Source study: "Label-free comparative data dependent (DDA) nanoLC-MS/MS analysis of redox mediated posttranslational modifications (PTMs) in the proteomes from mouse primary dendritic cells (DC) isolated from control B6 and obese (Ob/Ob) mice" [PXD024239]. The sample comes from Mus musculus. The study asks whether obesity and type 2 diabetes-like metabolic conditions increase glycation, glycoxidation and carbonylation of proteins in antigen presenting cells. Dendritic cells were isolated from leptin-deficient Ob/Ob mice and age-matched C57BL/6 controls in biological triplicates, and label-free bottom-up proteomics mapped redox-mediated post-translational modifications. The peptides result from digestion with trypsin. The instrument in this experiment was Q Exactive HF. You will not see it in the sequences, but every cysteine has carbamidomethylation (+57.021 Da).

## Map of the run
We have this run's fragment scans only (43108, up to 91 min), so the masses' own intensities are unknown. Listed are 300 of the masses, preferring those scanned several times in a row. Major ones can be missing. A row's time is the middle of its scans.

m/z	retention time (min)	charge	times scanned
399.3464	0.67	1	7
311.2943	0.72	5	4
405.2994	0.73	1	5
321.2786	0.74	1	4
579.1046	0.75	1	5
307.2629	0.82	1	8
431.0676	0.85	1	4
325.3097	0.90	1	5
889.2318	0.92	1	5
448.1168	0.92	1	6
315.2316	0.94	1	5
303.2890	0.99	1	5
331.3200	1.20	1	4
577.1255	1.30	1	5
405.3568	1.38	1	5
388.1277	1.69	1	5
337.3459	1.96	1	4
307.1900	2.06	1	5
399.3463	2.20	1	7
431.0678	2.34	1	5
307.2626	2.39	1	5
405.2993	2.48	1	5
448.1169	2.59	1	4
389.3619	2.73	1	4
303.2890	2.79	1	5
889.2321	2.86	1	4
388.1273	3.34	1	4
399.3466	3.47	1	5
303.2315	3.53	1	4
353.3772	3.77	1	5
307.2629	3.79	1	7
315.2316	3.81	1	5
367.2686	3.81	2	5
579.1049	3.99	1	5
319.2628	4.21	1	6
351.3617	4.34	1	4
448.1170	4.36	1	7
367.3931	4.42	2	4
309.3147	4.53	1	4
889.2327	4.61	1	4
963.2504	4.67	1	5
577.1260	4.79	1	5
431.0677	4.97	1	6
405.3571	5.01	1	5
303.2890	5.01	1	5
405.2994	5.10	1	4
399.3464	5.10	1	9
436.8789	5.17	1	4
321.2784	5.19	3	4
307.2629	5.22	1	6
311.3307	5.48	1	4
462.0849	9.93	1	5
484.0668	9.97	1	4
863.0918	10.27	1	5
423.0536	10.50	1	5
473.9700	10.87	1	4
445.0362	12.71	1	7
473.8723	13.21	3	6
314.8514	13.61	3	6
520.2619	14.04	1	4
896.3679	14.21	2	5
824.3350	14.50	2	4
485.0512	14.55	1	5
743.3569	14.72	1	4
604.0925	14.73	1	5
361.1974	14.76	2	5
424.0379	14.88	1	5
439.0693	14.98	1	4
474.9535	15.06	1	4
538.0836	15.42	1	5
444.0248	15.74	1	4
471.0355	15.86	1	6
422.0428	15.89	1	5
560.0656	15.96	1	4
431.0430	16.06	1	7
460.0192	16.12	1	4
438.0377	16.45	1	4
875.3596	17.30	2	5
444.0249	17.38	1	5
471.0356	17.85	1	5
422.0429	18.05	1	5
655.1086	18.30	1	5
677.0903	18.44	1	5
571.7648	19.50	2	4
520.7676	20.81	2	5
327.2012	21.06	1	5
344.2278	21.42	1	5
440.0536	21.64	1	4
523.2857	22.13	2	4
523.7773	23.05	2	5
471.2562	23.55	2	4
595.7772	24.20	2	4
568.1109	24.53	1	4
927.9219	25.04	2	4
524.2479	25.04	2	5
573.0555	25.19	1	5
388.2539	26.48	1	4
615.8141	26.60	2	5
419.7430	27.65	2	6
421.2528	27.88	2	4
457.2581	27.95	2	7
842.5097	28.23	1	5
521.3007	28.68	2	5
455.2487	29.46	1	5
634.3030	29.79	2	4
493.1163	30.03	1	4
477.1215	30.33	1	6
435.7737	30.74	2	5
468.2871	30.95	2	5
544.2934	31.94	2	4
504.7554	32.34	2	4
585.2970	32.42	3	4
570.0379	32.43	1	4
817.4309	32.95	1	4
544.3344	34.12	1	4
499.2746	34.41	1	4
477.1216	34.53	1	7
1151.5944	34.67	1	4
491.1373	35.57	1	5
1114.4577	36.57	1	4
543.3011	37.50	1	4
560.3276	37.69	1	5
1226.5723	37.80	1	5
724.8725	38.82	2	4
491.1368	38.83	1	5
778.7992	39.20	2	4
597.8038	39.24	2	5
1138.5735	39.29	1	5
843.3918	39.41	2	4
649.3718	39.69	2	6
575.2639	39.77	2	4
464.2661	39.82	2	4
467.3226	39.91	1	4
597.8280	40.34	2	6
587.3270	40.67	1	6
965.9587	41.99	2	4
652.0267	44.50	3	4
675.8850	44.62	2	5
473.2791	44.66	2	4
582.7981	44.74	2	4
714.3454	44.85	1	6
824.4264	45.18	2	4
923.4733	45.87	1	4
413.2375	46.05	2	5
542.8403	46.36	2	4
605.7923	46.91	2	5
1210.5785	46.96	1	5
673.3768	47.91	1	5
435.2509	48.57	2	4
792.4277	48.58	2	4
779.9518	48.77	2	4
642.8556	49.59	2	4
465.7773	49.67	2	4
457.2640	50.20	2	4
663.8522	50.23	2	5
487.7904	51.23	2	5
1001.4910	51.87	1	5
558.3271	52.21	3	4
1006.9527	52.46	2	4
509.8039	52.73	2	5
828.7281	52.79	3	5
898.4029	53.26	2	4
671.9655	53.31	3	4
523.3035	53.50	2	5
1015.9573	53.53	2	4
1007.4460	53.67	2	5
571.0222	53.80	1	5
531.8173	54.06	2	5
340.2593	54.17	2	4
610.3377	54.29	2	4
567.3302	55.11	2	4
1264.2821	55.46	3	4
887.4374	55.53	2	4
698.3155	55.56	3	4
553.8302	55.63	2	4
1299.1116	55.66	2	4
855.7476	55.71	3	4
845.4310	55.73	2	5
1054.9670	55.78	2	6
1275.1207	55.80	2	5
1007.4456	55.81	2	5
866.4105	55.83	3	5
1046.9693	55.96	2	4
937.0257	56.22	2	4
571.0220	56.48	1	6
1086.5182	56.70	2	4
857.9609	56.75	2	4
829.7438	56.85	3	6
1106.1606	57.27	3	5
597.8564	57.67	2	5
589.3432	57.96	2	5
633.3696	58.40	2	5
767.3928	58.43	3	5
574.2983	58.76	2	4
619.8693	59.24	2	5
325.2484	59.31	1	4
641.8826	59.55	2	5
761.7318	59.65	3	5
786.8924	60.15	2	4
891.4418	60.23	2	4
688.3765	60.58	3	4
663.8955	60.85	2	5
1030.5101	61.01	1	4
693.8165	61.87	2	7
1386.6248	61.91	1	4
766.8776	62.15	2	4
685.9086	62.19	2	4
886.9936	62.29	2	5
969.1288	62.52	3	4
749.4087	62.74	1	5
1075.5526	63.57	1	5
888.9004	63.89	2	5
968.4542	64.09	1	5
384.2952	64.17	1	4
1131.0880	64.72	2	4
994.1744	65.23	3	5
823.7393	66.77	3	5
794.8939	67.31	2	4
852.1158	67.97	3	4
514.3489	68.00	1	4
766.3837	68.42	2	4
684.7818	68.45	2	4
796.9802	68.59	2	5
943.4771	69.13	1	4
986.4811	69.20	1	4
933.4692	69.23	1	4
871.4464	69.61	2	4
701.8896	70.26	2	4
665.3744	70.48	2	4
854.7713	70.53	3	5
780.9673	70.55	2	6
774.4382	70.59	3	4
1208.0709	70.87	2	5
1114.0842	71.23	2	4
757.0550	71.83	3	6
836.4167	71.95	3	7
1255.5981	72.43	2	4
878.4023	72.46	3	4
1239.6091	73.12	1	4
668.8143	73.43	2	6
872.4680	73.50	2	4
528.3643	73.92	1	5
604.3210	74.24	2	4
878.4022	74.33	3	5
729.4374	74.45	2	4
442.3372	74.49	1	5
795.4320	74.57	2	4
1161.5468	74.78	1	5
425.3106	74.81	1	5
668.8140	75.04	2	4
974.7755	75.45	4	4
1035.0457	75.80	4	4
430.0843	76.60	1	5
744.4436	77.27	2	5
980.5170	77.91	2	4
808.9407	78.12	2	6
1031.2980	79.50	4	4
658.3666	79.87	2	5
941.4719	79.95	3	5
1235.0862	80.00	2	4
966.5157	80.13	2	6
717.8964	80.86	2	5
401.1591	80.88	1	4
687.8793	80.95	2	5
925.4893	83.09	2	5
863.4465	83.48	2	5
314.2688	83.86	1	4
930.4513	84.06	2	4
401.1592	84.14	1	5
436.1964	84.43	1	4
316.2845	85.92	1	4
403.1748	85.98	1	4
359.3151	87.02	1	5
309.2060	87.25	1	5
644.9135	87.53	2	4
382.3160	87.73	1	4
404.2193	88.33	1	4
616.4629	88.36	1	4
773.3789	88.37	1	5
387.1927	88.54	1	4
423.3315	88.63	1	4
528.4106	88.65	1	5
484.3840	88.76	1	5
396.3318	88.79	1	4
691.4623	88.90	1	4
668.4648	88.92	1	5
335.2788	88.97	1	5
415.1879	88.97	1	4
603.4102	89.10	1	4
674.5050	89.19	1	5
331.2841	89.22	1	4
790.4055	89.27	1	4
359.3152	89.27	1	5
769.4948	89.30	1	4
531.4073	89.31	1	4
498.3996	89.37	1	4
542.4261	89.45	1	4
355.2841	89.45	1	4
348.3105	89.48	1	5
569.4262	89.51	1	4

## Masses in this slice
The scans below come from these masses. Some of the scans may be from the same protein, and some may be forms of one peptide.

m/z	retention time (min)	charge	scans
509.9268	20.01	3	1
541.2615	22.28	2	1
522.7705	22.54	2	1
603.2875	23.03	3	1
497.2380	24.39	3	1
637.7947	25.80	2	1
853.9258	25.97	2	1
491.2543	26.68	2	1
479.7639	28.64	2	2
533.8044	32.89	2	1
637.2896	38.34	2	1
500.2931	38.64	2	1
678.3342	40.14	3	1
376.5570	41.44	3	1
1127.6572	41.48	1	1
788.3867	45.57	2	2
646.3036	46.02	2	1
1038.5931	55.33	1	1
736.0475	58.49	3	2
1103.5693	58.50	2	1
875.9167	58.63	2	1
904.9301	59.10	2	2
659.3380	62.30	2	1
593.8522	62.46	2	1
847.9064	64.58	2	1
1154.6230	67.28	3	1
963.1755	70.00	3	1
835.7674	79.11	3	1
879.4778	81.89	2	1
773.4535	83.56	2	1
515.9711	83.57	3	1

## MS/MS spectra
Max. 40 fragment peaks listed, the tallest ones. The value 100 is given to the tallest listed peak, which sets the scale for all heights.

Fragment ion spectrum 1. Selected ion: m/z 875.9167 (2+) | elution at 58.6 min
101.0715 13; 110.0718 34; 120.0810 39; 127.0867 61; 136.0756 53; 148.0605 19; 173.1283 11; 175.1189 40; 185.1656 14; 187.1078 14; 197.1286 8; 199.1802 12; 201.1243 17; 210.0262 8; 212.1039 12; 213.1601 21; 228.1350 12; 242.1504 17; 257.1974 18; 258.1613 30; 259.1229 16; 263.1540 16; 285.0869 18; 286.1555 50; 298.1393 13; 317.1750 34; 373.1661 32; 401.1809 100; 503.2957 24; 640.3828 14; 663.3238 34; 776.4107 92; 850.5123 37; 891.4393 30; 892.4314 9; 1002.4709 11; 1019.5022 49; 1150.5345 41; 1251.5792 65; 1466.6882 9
Matched peaks:
175.1189 → y1 +R
503.2957 → y5
663.3238 → y6 +C
776.4107 → y7 +L
891.4393 → y8 +D
1019.5022 → y9 +Q
1150.5345 → y10 +M
1251.5792 → y11 +T
286.1555 → b2 +VW
401.1809 → b3 +D
1002.4709 → y9-NH3
258.1613 → a2
173.1283 → VT-CO internal
201.1243 → VT internal
242.1504 → GAI internal
101.0715 → imm(Q)
Putative peptide: VWDVTMQDLCSGAIR
P(correct): 99%
Source protein: Phosphoribosylformylglycinamidine synthase (Pfas, Q5SUR0)

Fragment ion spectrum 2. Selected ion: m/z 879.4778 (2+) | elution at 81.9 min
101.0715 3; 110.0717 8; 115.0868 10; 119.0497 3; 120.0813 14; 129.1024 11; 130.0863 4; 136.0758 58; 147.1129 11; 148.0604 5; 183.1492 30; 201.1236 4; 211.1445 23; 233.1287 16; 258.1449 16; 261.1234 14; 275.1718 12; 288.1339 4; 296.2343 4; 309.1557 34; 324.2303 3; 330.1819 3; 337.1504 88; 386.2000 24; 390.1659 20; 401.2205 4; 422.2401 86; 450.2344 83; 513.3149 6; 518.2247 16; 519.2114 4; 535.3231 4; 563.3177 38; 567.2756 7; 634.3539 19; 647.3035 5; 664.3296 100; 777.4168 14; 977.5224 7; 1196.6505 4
Matched peaks:
147.1129 → y1 +K
275.1718 → y2 +Q
567.2756 → y4 +YE
664.3296 → y5 +P
777.4168 → y6 +L
977.5224 → y8 +SL
337.1504 → b4
450.2344 → b5 +L
563.3177 → b6 +I
634.3539 → b7 +A
129.1024 → y1-H2O
130.0863 → y1-NH3
258.1449 → y2-NH3
386.2000 → y3-H2O
647.3035 → y5-NH3
309.1557 → a4
422.2401 → a5
535.3231 → a6
183.1492 → PL-CO internal
201.1236 → SL internal
211.1445 → PL internal
233.1287 → PY-CO internal
261.1234 → PY internal
324.2303 → PLI internal
390.1659 → PYE internal
518.2247 → PYEQ internal
101.0715 → imm(Q)
120.0813 → imm(F)
136.0758 → imm(Y)
Putative peptide: [Gln->pyro-Glu]-QGAPLIAFSLLPYEQK
P(correct): 99%
Source protein: Pre-rRNA-processing protein TSR1 homolog (Tsr1, Q5SWD9)

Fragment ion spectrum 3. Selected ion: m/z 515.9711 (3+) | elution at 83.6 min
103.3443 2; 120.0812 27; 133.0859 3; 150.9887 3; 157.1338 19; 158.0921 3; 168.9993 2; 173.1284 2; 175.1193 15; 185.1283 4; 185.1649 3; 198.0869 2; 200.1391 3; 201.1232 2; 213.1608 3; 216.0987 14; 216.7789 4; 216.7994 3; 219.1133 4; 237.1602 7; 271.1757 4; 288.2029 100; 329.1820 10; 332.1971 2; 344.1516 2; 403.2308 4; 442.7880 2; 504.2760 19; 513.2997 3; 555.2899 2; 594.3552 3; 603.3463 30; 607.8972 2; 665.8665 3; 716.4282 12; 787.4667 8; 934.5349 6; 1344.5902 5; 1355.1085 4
Matched peaks:
175.1193 → y1 +R
288.2029 → y2 +L
403.2308 → y3 +D
504.2760 → y4 +T
603.3463 → y5 +V
716.4282 → y6 +L
787.4667 → y7 +A
934.5349 → y8 +F
185.1283 → b2 +AL
513.2997 → b5 +TNL
158.0921 → y1-NH3
271.1757 → y2-NH3
594.3552 → b6-H2O
157.1338 → a2
173.1284 → VT-CO internal
185.1649 → LV-CO internal
198.0869 → TN-H2O internal
201.1232 → VT internal
213.1608 → LV internal
216.0987 → TN internal
219.1133 → FA internal
329.1820 → LTN internal
332.1971 → FAL internal
120.0812 → imm(F)
Putative peptide: ALTNLVFALVTDLR
P(correct): 99%
Source protein: Phosphoribosylformylglycinamidine synthase (Pfas, Q5SUR0)

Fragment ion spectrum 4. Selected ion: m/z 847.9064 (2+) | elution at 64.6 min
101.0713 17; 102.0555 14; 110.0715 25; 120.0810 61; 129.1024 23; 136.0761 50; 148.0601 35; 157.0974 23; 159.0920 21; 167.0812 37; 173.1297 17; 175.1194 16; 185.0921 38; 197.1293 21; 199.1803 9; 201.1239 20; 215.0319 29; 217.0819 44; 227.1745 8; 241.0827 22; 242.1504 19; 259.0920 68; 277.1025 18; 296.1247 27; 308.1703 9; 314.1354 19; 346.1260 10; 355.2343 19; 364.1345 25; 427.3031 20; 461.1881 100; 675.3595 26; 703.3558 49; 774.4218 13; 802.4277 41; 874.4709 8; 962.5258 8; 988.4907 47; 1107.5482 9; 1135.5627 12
Matched peaks:
148.0601 → y1 +E
277.1025 → y2 +E
364.1345 → y3 +S
461.1881 → y4 +P
703.3558 → b6
802.4277 → b7 +V
988.4907 → b9 +AD
1135.5627 → b10 +F
259.0920 → y2-H2O
346.1260 → y3-H2O
675.3595 → a6
157.0974 → PS-CO internal
167.0812 → PS-H2O internal
185.0921 → PS internal
197.1293 → VP internal
217.0819 → SE internal
296.1247 → PSE-H2O internal
308.1703 → AHV internal
314.1354 → PSE internal
102.0555 → imm(E)
110.0715 → imm(H)
120.0810 → imm(F)
136.0761 → imm(Y)
Putative peptide: AYLFAHVADFVPSEE
P(correct): 99%
Source protein: Pre-rRNA-processing protein TSR1 homolog (Tsr1, Q5SWD9)

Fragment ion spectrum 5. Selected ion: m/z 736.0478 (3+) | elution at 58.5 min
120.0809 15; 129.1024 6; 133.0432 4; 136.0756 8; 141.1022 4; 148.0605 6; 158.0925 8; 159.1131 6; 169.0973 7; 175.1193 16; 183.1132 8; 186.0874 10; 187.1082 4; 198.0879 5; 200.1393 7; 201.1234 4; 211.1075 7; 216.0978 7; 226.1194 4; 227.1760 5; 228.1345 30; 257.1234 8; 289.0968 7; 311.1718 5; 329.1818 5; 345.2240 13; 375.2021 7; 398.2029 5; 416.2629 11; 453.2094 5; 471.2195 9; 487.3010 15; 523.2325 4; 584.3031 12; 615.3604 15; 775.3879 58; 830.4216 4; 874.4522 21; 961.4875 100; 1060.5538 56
Matched peaks:
175.1193 → y1 +R
345.2240 → y3 +GL
416.2629 → y4 +A
487.3010 → y5 +A
615.3604 → y6 +Q
775.3879 → y7 +C
874.4522 → y8 +V
961.4875 → y9 +S
1060.5538 → y10 +V
228.1345 → b2 +LN
375.2021 → b3 +F
158.0925 → y1-NH3
211.1075 → b2-NH3
200.1393 → a2
141.1022 → PA-CO internal
159.1131 → VS-CO internal
169.0973 → PA internal
187.1082 → VS internal
198.0879 → TN-H2O internal
216.0978 → TN internal
289.0968 → CQ internal
311.1718 → TNI-H2O internal
329.1818 → TNI internal
471.2195 → PASTN internal
584.3031 → PASTNI internal
120.0809 → imm(F)
133.0432 → imm(C(cam))
Putative peptide: LNFSTPASTNIVSVCQAAGLR
P(correct): 99%
Source protein: Phosphoribosylformylglycinamidine synthase (Pfas, Q5SUR0)

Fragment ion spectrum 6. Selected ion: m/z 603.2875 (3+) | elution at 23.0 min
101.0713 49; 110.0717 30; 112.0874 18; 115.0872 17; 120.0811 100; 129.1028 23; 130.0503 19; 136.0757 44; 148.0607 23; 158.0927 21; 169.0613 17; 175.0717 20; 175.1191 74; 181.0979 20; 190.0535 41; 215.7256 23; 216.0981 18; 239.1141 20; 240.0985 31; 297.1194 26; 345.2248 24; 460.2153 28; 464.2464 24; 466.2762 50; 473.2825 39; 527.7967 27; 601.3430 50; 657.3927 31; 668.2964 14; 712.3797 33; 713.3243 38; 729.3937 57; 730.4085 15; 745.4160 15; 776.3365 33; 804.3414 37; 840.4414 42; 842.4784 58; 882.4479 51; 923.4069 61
Matched peaks:
175.1191 → y1 +R
345.2248 → y3 +GL
473.2825 → y4 +Q
601.3430 → y5 +Q
729.3937 → y6 +Q
460.2153 → b4
668.2964 → b11 2+
158.0927 → y1-NH3
712.3797 → y6-NH3
840.4414 → y7-NH3
175.0717 → a2
101.0713 → imm(Q)
112.0874 → imm(R-NH3)
120.0811 → imm(F)
Putative peptide: DSTRPSCFQQQQGLR
P(correct): 99%
Source protein: Phosphoribosylformylglycinamidine synthase (Pfas, Q5SUR0)

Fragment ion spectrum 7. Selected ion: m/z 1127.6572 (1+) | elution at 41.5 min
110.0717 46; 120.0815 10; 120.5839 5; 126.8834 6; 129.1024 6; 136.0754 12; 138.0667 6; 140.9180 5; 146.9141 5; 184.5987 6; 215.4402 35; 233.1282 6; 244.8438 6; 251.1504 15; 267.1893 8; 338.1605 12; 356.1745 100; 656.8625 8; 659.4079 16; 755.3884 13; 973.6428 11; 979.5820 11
Matched peaks:
659.4079 → y6
356.1745 → b3 +AFH
755.3884 → b7
129.1024 → y1-H2O
251.1504 → HI internal
110.0717 → imm(H)
120.0815 → imm(F)
Putative peptide: AFHITQGLLK
P(correct): 90%
Source protein: Phosphoribosylformylglycinamidine synthase (Pfas, Q5SUR0)

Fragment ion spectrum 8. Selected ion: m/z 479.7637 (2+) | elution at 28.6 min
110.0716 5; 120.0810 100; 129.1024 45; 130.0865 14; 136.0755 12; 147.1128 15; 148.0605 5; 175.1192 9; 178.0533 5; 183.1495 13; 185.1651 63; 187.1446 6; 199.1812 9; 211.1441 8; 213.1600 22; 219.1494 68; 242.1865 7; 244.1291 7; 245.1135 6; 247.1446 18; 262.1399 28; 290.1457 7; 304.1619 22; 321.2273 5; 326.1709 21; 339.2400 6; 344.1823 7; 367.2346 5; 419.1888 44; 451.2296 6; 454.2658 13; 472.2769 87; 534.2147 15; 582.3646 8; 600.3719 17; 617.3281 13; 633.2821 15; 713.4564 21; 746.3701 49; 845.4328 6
Matched peaks:
148.0605 → y1 +E
304.1619 → y2 +R
419.1888 → y3 +D
534.2147 → y4 +D
633.2821 → y5 +V
746.3701 → y6 +L
845.4328 → y7 +V
213.1600 → b2 +IV
185.1651 → a2
Putative peptide: IVLVDDRE
P(correct): 99%
Source protein: Phosphoribosylformylglycinamidine synthase (Pfas, Q5SUR0)

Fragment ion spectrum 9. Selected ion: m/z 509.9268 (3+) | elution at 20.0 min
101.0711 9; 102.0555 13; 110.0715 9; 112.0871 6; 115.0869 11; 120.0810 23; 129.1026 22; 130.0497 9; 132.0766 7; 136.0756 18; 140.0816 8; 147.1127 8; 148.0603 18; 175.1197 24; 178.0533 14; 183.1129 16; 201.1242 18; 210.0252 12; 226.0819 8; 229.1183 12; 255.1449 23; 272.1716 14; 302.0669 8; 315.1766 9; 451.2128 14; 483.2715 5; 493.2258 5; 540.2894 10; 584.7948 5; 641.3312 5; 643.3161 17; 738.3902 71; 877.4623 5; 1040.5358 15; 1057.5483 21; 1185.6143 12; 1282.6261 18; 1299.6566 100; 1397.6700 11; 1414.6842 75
Matched peaks:
175.1197 → y1 +R
272.1716 → y2 +P
483.2715 → y4 +PN
540.2894 → y5 +G
641.3312 → y6 +T
738.3902 → y7 +P
1057.5483 → y9 +YR
1185.6143 → y10 +Q
1299.6566 → y11 +N
1414.6842 → y12 +N[Deamidated]
229.1183 → b2 +LN[Deamidated]
255.1449 → y2-NH3
877.4623 → y8-NH3
1040.5358 → y9-NH3
584.7948 → y10-NH3 2+
1282.6261 → y11-NH3
201.1242 → a2
101.0711 → imm(Q)
112.0871 → imm(R-NH3)
136.0756 → imm(Y)
Putative peptide: LN[Deamidated]NQYRPTGPNPR
P(correct): 95%
Source protein: Myeloperoxidase (Mpo, P11247)

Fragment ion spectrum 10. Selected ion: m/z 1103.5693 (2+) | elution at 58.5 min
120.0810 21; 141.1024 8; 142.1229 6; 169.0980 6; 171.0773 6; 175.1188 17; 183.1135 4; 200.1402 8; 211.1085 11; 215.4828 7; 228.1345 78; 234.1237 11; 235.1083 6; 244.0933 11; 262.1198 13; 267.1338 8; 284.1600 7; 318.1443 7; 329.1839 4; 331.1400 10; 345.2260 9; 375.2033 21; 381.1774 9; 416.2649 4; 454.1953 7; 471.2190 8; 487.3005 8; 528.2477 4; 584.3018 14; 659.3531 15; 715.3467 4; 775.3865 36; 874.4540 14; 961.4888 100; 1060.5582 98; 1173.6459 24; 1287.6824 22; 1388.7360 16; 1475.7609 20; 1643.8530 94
The same neutral mass as scan 5, at another charge and at about the same time. Shared peaks include scan 5's y1, y3, y4, y5, y7, y8, y9 and y10.
Matched peaks:
175.1188 → y1 +R
345.2260 → y3 +GL
416.2649 → y4 +A
487.3005 → y5 +A
775.3865 → y7 +CQ
874.4540 → y8 +V
961.4888 → y9 +S
1060.5582 → y10 +V
1173.6459 → y11 +I
1287.6824 → y12 +N
1388.7360 → y13 +T
1475.7609 → y14 +S
1643.8530 → y16 +PA
228.1345 → b2 +LN
375.2033 → b3 +F
211.1085 → b2-NH3
200.1402 → a2
141.1024 → PA-CO internal
169.0980 → PA internal
234.1237 → NF-CO internal
235.1083 → FS internal
262.1198 → NF internal
329.1839 → TNI internal
471.2190 → PASTN internal
584.3018 → PASTNI internal
120.0810 → imm(F)
Putative peptide: LNFSTPASTNIVSVCQAAGLR
P(correct): 99%
Source protein: Phosphoribosylformylglycinamidine synthase (Pfas, Q5SUR0)

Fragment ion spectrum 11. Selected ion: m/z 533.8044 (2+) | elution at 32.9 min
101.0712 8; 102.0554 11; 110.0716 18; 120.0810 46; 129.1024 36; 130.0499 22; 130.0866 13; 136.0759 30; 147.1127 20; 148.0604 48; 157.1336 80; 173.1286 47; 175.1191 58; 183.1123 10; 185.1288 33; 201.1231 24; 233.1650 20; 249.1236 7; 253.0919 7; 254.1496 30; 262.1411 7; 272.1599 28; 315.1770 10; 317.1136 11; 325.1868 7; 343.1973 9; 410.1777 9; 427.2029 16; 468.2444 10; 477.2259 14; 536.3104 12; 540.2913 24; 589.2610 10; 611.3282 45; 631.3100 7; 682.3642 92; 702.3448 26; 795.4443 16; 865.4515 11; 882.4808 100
Matched peaks:
175.1191 → y1 +R
427.2029 → y3 +HD
540.2913 → y4 +L
611.3282 → y5 +A
682.3642 → y6 +A
795.4443 → y7 +L
882.4808 → y8 +S
185.1288 → b2 +AI
272.1599 → b3 +S
410.1777 → y3-NH3
865.4515 → y8-NH3
254.1496 → b3-H2O
157.1336 → a2
173.1286 → IS-CO internal
183.1123 → IS-H2O internal
201.1231 → IS internal
253.0919 → HD internal
343.1973 → SLAA internal
110.0716 → imm(H)
Putative peptide: AISLAALHDR
P(correct): 99%
Source protein: Phosphoribosylformylglycinamidine synthase (Pfas, Q5SUR0)

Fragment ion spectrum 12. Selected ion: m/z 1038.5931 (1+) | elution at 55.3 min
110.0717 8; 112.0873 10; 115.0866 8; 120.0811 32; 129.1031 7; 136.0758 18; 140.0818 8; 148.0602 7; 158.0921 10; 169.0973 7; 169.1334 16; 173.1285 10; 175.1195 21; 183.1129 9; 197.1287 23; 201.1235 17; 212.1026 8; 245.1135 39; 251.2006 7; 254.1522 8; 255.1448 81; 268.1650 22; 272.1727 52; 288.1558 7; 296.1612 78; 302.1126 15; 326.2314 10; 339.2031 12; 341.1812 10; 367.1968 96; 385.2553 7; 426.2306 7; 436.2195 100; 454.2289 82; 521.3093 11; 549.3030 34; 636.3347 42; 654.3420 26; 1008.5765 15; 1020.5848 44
Matched peaks:
175.1195 → y1 +R
272.1727 → y2 +P
385.2553 → y3 +L
296.1612 → b3 +[Gln->pyro-Glu]-QAL
367.1968 → b4 +A
454.2289 → b5 +S
654.3420 → b7 +IS
436.2195 → b5-H2O
549.3030 → b6-H2O
636.3347 → b7-H2O
268.1650 → a3
339.2031 → a4
1020.5848 → p-H2O
173.1285 → SI-CO internal
183.1129 → SI-H2O internal
201.1235 → SI internal
288.1558 → SIS internal
112.0873 → imm(R-NH3)
Putative peptide: [Gln->pyro-Glu]-QALASISLPR
P(correct): 99%
Source protein: Myeloperoxidase (Mpo, P11247)

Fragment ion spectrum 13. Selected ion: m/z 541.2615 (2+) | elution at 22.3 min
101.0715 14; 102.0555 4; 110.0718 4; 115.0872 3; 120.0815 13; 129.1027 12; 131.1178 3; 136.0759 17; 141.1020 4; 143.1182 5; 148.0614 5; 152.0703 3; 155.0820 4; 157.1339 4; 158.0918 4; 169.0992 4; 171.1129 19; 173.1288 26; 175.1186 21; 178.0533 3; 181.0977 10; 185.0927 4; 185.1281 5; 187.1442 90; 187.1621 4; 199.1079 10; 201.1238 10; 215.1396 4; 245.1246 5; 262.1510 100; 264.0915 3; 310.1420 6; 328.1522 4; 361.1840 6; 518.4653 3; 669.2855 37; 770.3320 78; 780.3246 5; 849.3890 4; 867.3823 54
Matched peaks:
175.1186 → y1 +R
262.1510 → y2 +S
669.2855 → y5 +EYD
770.3320 → y6 +T
867.3823 → y7 +P
215.1396 → b2 +TL
158.0918 → y1-NH3
245.1246 → y2-NH3
187.1442 → a2
171.1129 → PT-CO internal
181.0977 → PT-H2O internal
199.1079 → PT internal
310.1420 → PTE-H2O internal
328.1522 → PTE internal
102.0555 → imm(E)
136.0759 → imm(Y)
Putative peptide: TLPTEYDSR
P(correct): 99%
Source protein: 26S proteasome regulatory subunit 6A (Psmc3, O88685)

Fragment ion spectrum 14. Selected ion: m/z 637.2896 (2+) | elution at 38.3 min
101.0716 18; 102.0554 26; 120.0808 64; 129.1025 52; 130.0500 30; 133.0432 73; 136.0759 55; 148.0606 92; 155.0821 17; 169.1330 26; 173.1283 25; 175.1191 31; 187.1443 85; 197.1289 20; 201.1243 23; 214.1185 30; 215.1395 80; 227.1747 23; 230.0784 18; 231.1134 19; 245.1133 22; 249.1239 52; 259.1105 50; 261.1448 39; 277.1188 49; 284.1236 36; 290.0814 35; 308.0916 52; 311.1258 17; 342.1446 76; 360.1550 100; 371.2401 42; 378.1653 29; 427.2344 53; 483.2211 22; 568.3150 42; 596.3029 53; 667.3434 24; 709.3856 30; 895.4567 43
Matched peaks:
148.0606 → y1 +E
308.0916 → y2 +C
596.3029 → b7
709.3856 → b8 +L
895.4567 → b10 +AD
130.0500 → y1-H2O
290.0814 → y2-H2O
284.1236 → PGE internal
483.2211 → PGEGAA internal
102.0554 → imm(E)
133.0432 → imm(C(cam))
Putative peptide: LPGEGAALADACE
P(correct): 90%
Source protein: Phosphoribosylformylglycinamidine synthase (Pfas, Q5SUR0)

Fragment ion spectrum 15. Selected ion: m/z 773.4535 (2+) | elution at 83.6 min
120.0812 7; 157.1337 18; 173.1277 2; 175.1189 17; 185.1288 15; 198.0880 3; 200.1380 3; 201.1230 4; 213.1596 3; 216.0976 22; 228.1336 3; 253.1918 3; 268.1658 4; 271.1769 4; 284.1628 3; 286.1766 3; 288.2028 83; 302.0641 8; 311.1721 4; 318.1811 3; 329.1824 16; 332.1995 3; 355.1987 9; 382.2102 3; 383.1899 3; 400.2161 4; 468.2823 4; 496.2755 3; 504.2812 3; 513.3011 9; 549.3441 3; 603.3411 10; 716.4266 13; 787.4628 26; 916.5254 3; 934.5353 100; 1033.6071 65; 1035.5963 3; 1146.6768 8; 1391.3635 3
Same neutral mass as scan 3, at another charge and at about the same time. The peaks in common include that scan's b5, y1, y2, y4, y5, y6, y7 and y8.
Matched peaks:
175.1189 → y1 +R
288.2028 → y2 +L
504.2812 → y4 +TD
603.3411 → y5 +V
716.4266 → y6 +L
787.4628 → y7 +A
934.5353 → y8 +F
1033.6071 → y9 +V
1146.6768 → y10 +L
185.1288 → b2 +AL
286.1766 → b3 +T
400.2161 → b4 +N
513.3011 → b5 +L
271.1769 → y2-NH3
916.5254 → y8-H2O
268.1658 → b3-H2O
382.2102 → b4-H2O
383.1899 → b4-NH3
496.2755 → b5-NH3
157.1337 → a2
173.1277 → VT-CO internal
198.0880 → TN-H2O internal
200.1380 → NL-CO internal
201.1230 → VT internal
213.1596 → LV internal
216.0976 → TN internal
228.1336 → NL internal
311.1721 → LTN-H2O internal
318.1811 → VFA internal
329.1824 → LTN internal
332.1995 → FAL internal
120.0812 → imm(F)
Putative peptide: ALTNLVFALVTDLR
P(correct): 99%
Source protein: Phosphoribosylformylglycinamidine synthase (Pfas, Q5SUR0)

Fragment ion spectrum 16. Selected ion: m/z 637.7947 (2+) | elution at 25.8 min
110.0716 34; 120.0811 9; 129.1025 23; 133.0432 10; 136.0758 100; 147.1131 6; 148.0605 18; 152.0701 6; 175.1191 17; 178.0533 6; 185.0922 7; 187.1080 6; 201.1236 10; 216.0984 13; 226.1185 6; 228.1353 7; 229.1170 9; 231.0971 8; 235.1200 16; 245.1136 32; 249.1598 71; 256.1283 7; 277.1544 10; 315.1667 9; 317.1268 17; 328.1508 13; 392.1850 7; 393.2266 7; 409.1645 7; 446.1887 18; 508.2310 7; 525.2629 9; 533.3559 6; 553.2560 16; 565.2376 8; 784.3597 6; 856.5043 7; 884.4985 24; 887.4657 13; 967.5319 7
Matched peaks:
148.0605 → y1 +E
446.1887 → y4 +PSN
277.1544 → b2 +YI
565.2376 → y5-H2O
249.1598 → a2
185.0922 → PS internal
235.1200 → HP internal
317.1268 → CGV internal
393.2266 → GVVH internal
110.0716 → imm(H)
133.0432 → imm(C(cam))
136.0758 → imm(Y)
Putative peptide: YICGVVHPSNE
P(correct): 45%
Source protein: Integrator complex subunit 3 (Ints3, Q7TPD0), if the peptide is right

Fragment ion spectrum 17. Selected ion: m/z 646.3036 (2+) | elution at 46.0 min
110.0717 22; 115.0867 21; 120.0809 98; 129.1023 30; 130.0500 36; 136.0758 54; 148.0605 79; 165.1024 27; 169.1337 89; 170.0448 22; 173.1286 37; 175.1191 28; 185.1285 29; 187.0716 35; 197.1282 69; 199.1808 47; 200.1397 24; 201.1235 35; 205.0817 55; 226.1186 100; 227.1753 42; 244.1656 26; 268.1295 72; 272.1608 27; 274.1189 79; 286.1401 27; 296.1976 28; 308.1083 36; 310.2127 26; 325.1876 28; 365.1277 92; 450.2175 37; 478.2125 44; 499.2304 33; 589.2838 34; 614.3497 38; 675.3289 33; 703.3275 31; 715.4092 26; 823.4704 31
Matched peaks:
148.0605 → y1 +E
205.0817 → y2 +G
589.2838 → y6
308.1083 → b2 +FC
365.1277 → b3 +G
478.2125 → b4 +L
703.3275 → b6 +PQ
130.0500 → y1-H2O
187.0716 → y2-H2O
286.1401 → y3-H2O
450.2175 → a4
675.3289 → a6
120.0809 → imm(F)
Putative peptide: FCGLPQPSTVGE
P(correct): 99%
Source protein: Myeloperoxidase (Mpo, P11247)

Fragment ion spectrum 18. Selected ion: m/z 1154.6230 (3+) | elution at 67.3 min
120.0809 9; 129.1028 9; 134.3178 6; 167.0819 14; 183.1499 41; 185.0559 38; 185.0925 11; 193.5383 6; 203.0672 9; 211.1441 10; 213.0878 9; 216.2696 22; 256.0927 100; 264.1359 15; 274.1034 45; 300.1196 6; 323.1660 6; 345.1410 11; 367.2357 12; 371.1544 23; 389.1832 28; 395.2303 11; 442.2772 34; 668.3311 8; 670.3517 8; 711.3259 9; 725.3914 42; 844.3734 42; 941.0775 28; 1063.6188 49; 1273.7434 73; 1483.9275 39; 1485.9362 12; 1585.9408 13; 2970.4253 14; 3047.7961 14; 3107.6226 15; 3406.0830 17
Matched peaks:
442.2772 → y4
725.3914 → y7 +PGE
1063.6188 → y10 +PLK
1273.7434 → y12 +PL
1483.9275 → y14 +PL
203.0672 → b2 +DS
274.1034 → b3 +A
345.1410 → b4 +A
185.0559 → b2-H2O
256.0927 → b3-H2O
167.0819 → PS-H2O internal
183.1499 → PI-CO internal
185.0925 → PS internal
211.1441 → PI internal
213.0878 → DP internal
371.1544 → PASD internal
395.2303 → PSPI internal
Putative peptide: DSAAPSPIPASDSLSADPVVTPLPLPLKPGEPGLR
P(correct): 60%
Source protein: FK506-binding protein 15 (Fkbp15, Q6P9Q6), if the peptide is right

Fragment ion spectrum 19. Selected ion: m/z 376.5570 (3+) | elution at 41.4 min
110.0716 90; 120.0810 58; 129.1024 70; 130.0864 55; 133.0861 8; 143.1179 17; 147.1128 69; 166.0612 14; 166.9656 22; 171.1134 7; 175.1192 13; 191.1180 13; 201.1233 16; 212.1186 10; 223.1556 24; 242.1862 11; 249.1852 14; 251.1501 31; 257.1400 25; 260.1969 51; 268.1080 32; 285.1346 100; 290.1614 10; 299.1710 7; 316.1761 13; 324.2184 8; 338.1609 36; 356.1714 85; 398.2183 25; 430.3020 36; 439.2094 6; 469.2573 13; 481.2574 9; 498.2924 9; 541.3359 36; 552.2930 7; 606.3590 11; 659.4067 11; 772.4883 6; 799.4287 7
Matched peaks:
147.1128 → y1 +K
260.1969 → y2 +L
430.3020 → y4 +GL
659.4067 → y6 +TQ
772.4883 → y7 +I
356.1714 → b3 +AFH
469.2573 → b4 +I
129.1024 → y1-H2O
130.0864 → y1-NH3
242.1862 → y2-H2O
541.3359 → y5-NH3
338.1609 → b3-H2O
552.2930 → b5-H2O
191.1180 → a2
143.1179 → GL-CO internal
171.1134 → GL internal
223.1556 → HI-CO internal
251.1501 → HI internal
257.1400 → FH-CO internal
285.1346 → FH internal
299.1710 → QGL internal
398.2183 → FHI internal
110.0716 → imm(H)
120.0810 → imm(F)
Putative peptide: AFHITQGLLK
P(correct): 99%
Source protein: Phosphoribosylformylglycinamidine synthase (Pfas, Q5SUR0)

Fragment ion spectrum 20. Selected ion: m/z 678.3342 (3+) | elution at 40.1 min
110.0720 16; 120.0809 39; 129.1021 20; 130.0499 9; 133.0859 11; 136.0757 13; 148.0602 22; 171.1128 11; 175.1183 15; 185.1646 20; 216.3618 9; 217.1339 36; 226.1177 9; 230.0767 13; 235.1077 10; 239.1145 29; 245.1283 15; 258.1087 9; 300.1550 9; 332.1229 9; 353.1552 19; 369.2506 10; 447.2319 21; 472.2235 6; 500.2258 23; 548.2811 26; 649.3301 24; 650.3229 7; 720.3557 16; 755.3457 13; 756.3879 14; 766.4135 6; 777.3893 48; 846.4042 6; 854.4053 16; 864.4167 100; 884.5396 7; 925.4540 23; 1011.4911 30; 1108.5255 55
Matched peaks:
175.1183 → y1 +R
447.2319 → y5
548.2811 → y6 +T
649.3301 → y7 +T
720.3557 → y8 +A
777.3893 → y9 +G
864.4167 → y10 +S
1011.4911 → y11 +F
1108.5255 → y12 +P
239.1145 → b2 +TH
353.1552 → b3 +N
500.2258 → b4 +F
755.3457 → b7 +PTG
854.4053 → b8 +V
925.4540 → b9 +A
846.4042 → y10-H2O
171.1128 → VA internal
217.1339 → FP-CO internal
235.1077 → FS internal
245.1283 → FP internal
110.0720 → imm(H)
120.0809 → imm(F)
Putative peptide: THNFPTGVAPFSGATTGTGGR
P(correct): 99%
Source protein: Phosphoribosylformylglycinamidine synthase (Pfas, Q5SUR0)

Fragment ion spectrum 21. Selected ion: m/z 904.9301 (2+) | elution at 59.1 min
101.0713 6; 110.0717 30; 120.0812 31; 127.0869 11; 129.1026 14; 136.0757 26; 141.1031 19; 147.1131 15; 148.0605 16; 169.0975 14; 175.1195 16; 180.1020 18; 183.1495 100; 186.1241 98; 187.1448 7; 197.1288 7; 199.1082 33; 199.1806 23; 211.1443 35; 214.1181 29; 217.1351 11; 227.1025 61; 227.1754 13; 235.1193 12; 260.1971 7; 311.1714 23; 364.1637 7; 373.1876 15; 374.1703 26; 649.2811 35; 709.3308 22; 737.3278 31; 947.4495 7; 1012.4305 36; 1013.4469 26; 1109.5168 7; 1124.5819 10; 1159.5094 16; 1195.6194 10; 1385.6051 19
Matched peaks:
148.0605 → y1 +E
649.2811 → y5
1012.4305 → y8 +PEH
1159.5094 → y9 +F
1385.6051 → y11 +PE
214.1181 → b2 +NV
311.1714 → b3 +P
186.1241 → a2
364.1637 → PEH internal
373.1876 → PFQ internal
374.1703 → PEF internal
737.3278 → PEFPEH internal
101.0713 → imm(Q)
110.0717 → imm(H)
120.0812 → imm(F)
Putative peptide: NVPLPEFPEHPFQEE
P(correct): 99%
Source protein: Insulin-degrading enzyme (Ide, Q9JHR7)

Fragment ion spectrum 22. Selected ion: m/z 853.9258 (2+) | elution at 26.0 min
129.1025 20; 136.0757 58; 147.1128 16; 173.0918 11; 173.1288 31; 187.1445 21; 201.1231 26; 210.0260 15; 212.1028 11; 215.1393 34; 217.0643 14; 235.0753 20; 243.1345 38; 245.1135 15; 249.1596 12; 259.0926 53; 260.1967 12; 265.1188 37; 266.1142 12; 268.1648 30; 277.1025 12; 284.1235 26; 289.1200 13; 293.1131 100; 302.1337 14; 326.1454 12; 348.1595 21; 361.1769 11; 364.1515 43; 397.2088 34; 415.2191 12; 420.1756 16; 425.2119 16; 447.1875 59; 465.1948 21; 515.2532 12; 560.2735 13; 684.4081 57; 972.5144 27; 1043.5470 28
Matched peaks:
147.1128 → y1 +K
260.1967 → y2 +L
684.4081 → y6
972.5144 → y9 +SSN
1043.5470 → y10 +A
201.1231 → b2 +SI
348.1595 → b3 +M[Oxidation]
129.1025 → y1-H2O
173.1288 → a2
326.1454 → NPN internal
425.2119 → PNNV internal
Putative peptide: SIM[Oxidation]STQASSNPNNVLK
P(correct): 80%
Source protein: Phosphoribosylformylglycinamidine synthase (Pfas, Q5SUR0), if the peptide is right

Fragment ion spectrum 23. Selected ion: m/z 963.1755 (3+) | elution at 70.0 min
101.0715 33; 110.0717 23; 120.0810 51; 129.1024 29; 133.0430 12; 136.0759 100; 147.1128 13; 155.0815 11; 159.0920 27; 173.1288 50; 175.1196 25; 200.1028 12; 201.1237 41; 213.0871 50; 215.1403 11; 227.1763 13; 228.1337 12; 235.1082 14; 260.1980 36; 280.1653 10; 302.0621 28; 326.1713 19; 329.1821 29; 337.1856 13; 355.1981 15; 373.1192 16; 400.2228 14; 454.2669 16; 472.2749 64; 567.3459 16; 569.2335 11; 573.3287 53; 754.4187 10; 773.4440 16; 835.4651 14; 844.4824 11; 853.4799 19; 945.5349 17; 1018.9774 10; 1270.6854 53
Matched peaks:
147.1128 → y1 +K
260.1980 → y2 +L
472.2749 → y4 +PD
573.3287 → y5 +T
773.4440 → y7 +TV
844.4824 → y8 +A
945.5349 → y9 +T
1270.6854 → y12 +PDI
201.1237 → b2 +TV
329.1821 → b3 +Q
400.2228 → b4 +A
754.4187 → b8
853.4799 → b9 +V
129.1024 → y1-H2O
454.2669 → y4-H2O
835.4651 → b9-H2O
173.1288 → a2
155.0815 → PG internal
200.1028 → QA internal
213.0871 → PD internal
215.1403 → IT internal
228.1337 → VQ internal
235.1082 → AY internal
326.1713 → PDI internal
355.1981 → PGSL internal
373.1192 → CPD internal
101.0715 → imm(Q)
133.0430 → imm(C(cam))
136.0759 → imm(Y)
Putative peptide: TVQAPGSLVISAYAVCPDITATVTPDLK
P(correct): 90%
Source protein: Phosphoribosylformylglycinamidine synthase (Pfas, Q5SUR0)

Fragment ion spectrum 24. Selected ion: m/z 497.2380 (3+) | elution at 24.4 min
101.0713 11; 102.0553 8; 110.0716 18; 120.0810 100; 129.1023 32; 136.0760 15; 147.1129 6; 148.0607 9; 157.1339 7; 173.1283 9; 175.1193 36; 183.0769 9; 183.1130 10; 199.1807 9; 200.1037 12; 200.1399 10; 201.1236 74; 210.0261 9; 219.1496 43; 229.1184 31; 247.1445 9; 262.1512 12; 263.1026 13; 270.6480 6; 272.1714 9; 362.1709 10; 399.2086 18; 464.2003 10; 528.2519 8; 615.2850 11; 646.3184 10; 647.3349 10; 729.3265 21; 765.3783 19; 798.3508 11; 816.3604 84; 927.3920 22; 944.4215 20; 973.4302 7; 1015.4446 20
Matched peaks:
175.1193 → y1 +R
262.1512 → y2 +S
399.2086 → y3 +H
528.2519 → y4 +E
615.2850 → y5 +S
729.3265 → y6 +N
816.3604 → y7 +S
944.4215 → y8 +Q
247.1445 → b2 +VF
362.1709 → b3 +D
798.3508 → y7-H2O
927.3920 → y8-NH3
464.2003 → y8-NH3 2+
219.1496 → a2
200.1037 → AQ internal
201.1236 → DL-CO internal
229.1184 → DL internal
263.1026 → FD internal
101.0713 → imm(Q)
102.0553 → imm(E)
110.0716 → imm(H)
120.0810 → imm(F)
Putative peptide: VFDLAQSNSEHSR
P(correct): 99%
Source protein: Phosphoribosylformylglycinamidine synthase (Pfas, Q5SUR0)

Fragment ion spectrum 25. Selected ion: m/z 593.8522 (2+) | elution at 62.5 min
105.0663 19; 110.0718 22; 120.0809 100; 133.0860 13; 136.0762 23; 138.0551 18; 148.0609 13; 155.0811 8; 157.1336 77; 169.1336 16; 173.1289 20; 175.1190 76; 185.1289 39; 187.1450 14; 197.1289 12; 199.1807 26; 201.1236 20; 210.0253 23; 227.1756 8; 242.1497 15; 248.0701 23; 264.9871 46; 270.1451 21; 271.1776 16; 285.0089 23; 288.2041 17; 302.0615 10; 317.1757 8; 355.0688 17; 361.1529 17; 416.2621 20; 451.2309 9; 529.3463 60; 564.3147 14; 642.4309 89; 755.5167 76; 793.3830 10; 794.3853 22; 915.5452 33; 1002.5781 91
Matched peaks:
175.1190 → y1 +R
288.2041 → y2 +L
416.2621 → y3 +Q
529.3463 → y4 +L
642.4309 → y5 +L
755.5167 → y6 +L
915.5452 → y7 +C
1002.5781 → y8 +S
185.1289 → b2 +AL
271.1776 → y2-NH3
157.1336 → a2
173.1289 → LS-CO internal
199.1807 → LL-CO internal
201.1236 → LS internal
227.1756 → LL internal
242.1497 → LQ internal
248.0701 → SC internal
361.1529 → LSC internal
Putative peptide: ALSCLLLQLR
P(correct): 99%
Source protein: Integrator complex subunit 3 (Ints3, Q7TPD0)

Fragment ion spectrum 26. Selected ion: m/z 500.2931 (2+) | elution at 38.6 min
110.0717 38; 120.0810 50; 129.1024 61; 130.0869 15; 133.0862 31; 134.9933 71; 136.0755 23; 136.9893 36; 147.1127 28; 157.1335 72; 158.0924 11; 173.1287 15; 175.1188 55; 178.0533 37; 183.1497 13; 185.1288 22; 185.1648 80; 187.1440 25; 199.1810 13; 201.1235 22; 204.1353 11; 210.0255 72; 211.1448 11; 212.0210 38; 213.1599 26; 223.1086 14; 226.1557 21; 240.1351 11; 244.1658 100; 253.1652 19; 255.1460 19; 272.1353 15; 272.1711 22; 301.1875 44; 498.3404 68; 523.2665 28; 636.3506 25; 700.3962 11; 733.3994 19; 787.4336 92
Matched peaks:
175.1188 → y1 +R
272.1711 → y2 +P
498.3404 → y4 +IL
700.3962 → y6 +SD
787.4336 → y7 +S
213.1599 → b2 +VL
158.0924 → y1-NH3
255.1460 → y2-NH3
185.1648 → a2
Putative peptide: VLSSDILPR
P(correct): 99%
Source protein: Integrator complex subunit 3 (Ints3, Q7TPD0)

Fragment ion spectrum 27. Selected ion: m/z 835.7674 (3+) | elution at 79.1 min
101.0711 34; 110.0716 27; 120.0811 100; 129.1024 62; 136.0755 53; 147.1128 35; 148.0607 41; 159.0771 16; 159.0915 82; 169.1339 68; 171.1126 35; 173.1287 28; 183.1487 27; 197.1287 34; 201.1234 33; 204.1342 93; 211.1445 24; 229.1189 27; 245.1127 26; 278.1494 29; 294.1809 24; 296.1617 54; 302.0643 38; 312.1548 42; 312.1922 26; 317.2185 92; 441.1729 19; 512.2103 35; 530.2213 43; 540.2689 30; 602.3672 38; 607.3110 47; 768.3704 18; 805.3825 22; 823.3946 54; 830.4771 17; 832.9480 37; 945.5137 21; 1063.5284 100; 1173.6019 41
Matched peaks:
147.1128 → y1 +K
204.1342 → y2 +G
317.2185 → y3 +L
602.3672 → y5 +WV
830.4771 → y7 +LD
832.9480 → y15 2+
159.0771 → b2 +TG
530.2213 → b6
129.1024 → y1-H2O
441.1729 → b5-H2O
512.2103 → b6-H2O
823.3946 → b9-H2O
278.1494 → TPP-H2O internal
294.1809 → PLT-H2O internal
296.1617 → TPP internal
312.1548 → PVD internal
312.1922 → PLT internal
540.2689 → PVDLD internal
607.3110 → PPTPVD internal
101.0711 → imm(Q)
159.0915 → imm(W)
Putative peptide: TGQGDAPLTPPTPVDLDLDWVLGK
P(correct): 90%
Source protein: Phosphoribosylformylglycinamidine synthase (Pfas, Q5SUR0)

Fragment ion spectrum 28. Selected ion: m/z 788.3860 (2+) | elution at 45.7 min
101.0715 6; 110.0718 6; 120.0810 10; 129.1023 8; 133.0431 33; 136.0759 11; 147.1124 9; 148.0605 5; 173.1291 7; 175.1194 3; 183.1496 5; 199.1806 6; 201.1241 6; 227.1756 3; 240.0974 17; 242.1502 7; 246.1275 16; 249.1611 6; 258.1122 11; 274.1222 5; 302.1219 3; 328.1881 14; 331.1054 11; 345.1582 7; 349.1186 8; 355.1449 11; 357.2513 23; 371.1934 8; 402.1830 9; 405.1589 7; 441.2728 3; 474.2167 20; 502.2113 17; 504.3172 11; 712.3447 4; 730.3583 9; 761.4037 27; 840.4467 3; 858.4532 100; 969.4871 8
Matched peaks:
147.1124 → y1 +K
357.2513 → y3 +PL
504.3172 → y4 +F
761.4037 → y6 +PC
858.4532 → y7 +P
349.1186 → b3 +TSC
129.1023 → y1-H2O
969.4871 → y8-NH3
331.1054 → b3-H2O
242.1502 → LQ internal
246.1275 → CL-CO internal
274.1222 → CL internal
355.1449 → PPC internal
402.1830 → CLQ internal
405.1589 → PCF internal
502.2113 → PPCF internal
712.3447 → PPCFPL internal
101.0715 → imm(Q)
120.0810 → imm(F)
133.0431 → imm(C(cam))
Putative peptide: TSCLQQPPCFPLK
P(correct): 99%
Source protein: Myeloperoxidase (Mpo, P11247)

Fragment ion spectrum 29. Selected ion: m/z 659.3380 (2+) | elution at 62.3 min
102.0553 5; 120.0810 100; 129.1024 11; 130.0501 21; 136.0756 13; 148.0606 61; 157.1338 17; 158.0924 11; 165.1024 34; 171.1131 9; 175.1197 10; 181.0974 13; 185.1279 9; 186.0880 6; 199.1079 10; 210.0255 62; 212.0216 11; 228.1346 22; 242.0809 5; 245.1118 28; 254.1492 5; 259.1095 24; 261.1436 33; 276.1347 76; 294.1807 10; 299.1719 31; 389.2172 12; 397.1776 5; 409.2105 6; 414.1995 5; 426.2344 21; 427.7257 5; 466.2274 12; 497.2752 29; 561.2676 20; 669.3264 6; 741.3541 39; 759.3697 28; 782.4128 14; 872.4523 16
Matched peaks:
148.0606 → y1 +E
261.1436 → y2 +L
276.1347 → b2 +FQ
389.2172 → b3 +L
561.2676 → b5 +GD
759.3697 → b7 +PT
872.4523 → b8 +L
130.0501 → y1-H2O
259.1095 → b2-NH3
741.3541 → b7-H2O
157.1338 → AL-CO internal
158.0924 → NA-CO internal
171.1131 → LG internal
181.0974 → PT-H2O internal
185.1279 → AL internal
186.0880 → NA internal
199.1079 → PT internal
228.1346 → LN internal
299.1719 → QLG internal
414.1995 → QLGD internal
426.2344 → PTLN internal
497.2752 → PTLNA internal
102.0553 → imm(E)
120.0810 → imm(F)
Putative peptide: FQLGDPTLNALE
P(correct): 99%
Source protein: Phosphoribosylformylglycinamidine synthase (Pfas, Q5SUR0)

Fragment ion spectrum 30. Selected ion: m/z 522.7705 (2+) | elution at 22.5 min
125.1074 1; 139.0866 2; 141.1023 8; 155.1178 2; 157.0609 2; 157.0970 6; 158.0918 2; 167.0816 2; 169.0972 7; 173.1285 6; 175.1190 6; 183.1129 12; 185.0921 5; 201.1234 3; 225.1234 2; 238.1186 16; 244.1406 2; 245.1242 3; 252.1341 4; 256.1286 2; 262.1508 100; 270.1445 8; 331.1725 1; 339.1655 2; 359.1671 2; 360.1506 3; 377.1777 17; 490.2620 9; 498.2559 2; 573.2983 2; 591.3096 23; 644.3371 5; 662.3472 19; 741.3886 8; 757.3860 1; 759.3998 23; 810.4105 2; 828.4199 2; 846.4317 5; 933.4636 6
Matched peaks:
175.1190 → y1 +R
262.1508 → y2 +S
759.3998 → y7
157.0970 → b2 +GV
158.0918 → y1-NH3
244.1406 → y2-H2O
245.1242 → y2-NH3
741.3886 → y7-H2O
139.0866 → b2-H2O
167.0816 → PS-H2O internal
185.0921 → PS internal
Putative peptide: GVEVDPSVSR
P(correct): 90%
Source protein: Nephrocystin-1 (Nphp1, Q9QY53)

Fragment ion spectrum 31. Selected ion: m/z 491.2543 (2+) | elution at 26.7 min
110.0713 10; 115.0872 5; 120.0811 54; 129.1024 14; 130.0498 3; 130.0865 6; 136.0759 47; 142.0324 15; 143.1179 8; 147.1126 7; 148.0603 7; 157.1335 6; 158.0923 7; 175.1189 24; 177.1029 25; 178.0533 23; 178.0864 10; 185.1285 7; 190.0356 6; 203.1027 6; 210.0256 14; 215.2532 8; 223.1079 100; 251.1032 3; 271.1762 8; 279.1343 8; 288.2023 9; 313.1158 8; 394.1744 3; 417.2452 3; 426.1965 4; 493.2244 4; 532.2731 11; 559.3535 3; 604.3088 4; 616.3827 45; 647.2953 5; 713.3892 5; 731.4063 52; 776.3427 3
Matched peaks:
175.1189 → y1 +R
288.2023 → y2 +L
559.3535 → y5 +GTI
616.3827 → y6 +G
731.4063 → y7 +D
251.1032 → b2 +SY
158.0923 → y1-NH3
271.1762 → y2-NH3
713.3892 → y7-H2O
223.1079 → a2
136.0759 → imm(Y)
Putative peptide: SYDGGTILR
P(correct): 99%
Source protein: FK506-binding protein 15 (Fkbp15, Q6P9Q6)

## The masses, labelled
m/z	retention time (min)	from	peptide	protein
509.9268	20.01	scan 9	LN[Deamidated]NQYRPTGPNPR	Mpo
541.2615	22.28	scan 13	TLPTEYDSR	Psmc3
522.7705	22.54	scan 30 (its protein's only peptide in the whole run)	GVEVDPSVSR	Nphp1 (rests on one peptide)
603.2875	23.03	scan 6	DSTRPSCFQQQQGLR	Pfas
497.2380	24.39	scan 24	VFDLAQSNSEHSR	Pfas
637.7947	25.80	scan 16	YICGVVHPSNE (only a guess)	Ints3, if the peptide is right
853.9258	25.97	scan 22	SIM[Oxidation]STQASSNPNNVLK (uncertain)	Pfas, if the peptide is right
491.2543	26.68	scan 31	SYDGGTILR	Fkbp15
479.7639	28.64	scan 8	IVLVDDRE	Pfas
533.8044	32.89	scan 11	AISLAALHDR	Pfas
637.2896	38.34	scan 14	LPGEGAALADACE	Pfas
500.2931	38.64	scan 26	VLSSDILPR	Ints3
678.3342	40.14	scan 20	THNFPTGVAPFSGATTGTGGR	Pfas
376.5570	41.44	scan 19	AFHITQGLLK	Pfas
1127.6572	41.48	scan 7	AFHITQGLLK	Pfas
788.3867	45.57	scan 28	TSCLQQPPCFPLK	Mpo
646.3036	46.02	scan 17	FCGLPQPSTVGE	Mpo
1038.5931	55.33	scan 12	[Gln->pyro-Glu]-QALASISLPR	Mpo
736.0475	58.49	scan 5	LNFSTPASTNIVSVCQAAGLR	Pfas
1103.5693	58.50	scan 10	LNFSTPASTNIVSVCQAAGLR	Pfas
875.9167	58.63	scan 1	VWDVTMQDLCSGAIR	Pfas
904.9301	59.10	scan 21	NVPLPEFPEHPFQEE	Ide
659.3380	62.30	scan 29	FQLGDPTLNALE	Pfas
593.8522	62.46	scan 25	ALSCLLLQLR	Ints3
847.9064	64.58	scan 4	AYLFAHVADFVPSEE	Tsr1
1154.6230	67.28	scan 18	DSAAPSPIPASDSLSADPVVTPLPLPLKPGEPGLR (uncertain)	Fkbp15, if the peptide is right
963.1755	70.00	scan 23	TVQAPGSLVISAYAVCPDITATVTPDLK	Pfas
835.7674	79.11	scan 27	TGQGDAPLTPPTPVDLDLDWVLGK	Pfas
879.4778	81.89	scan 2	[Gln->pyro-Glu]-QGAPLIAFSLLPYEQK	Tsr1
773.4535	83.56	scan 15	ALTNLVFALVTDLR	Pfas
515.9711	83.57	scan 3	ALTNLVFALVTDLR	Pfas

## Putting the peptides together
- Scans 1, 3, 5, 6, 7, 8, 10, 11, 14, 15, 19, 20, 23, 24, 27 and 29: 13 peptides of Phosphoribosylformylglycinamidine synthase (Pfas, Q5SUR0). These scans cover residues 94-114, 139-148, 219-231, 288-302, 310-330, 542-553, 598-605, 611-634, 746-759, 773-785, 815-842, 890-899 and 1089-1103 of its 1337 residues. Scan 22 may belong here too.
- Scans 2 and 4: 2 peptides of Pre-rRNA-processing protein TSR1 homolog (Tsr1, Q5SWD9). These scans cover residues 251-265 and 574-589 of its 803 residues.
- Scans 9, 12, 17 and 28: 4 peptides of Myeloperoxidase (Mpo, P11247). These scans cover residues 257-269, 486-498, 579-590 and 666-675 of its 718 residues.
- Scans 25 and 26: 2 peptides of Integrator complex subunit 3 (Ints3, Q7TPD0). These scans cover residues 362-370 and 838-847 of its 1041 residues. Scan 16 may belong here too.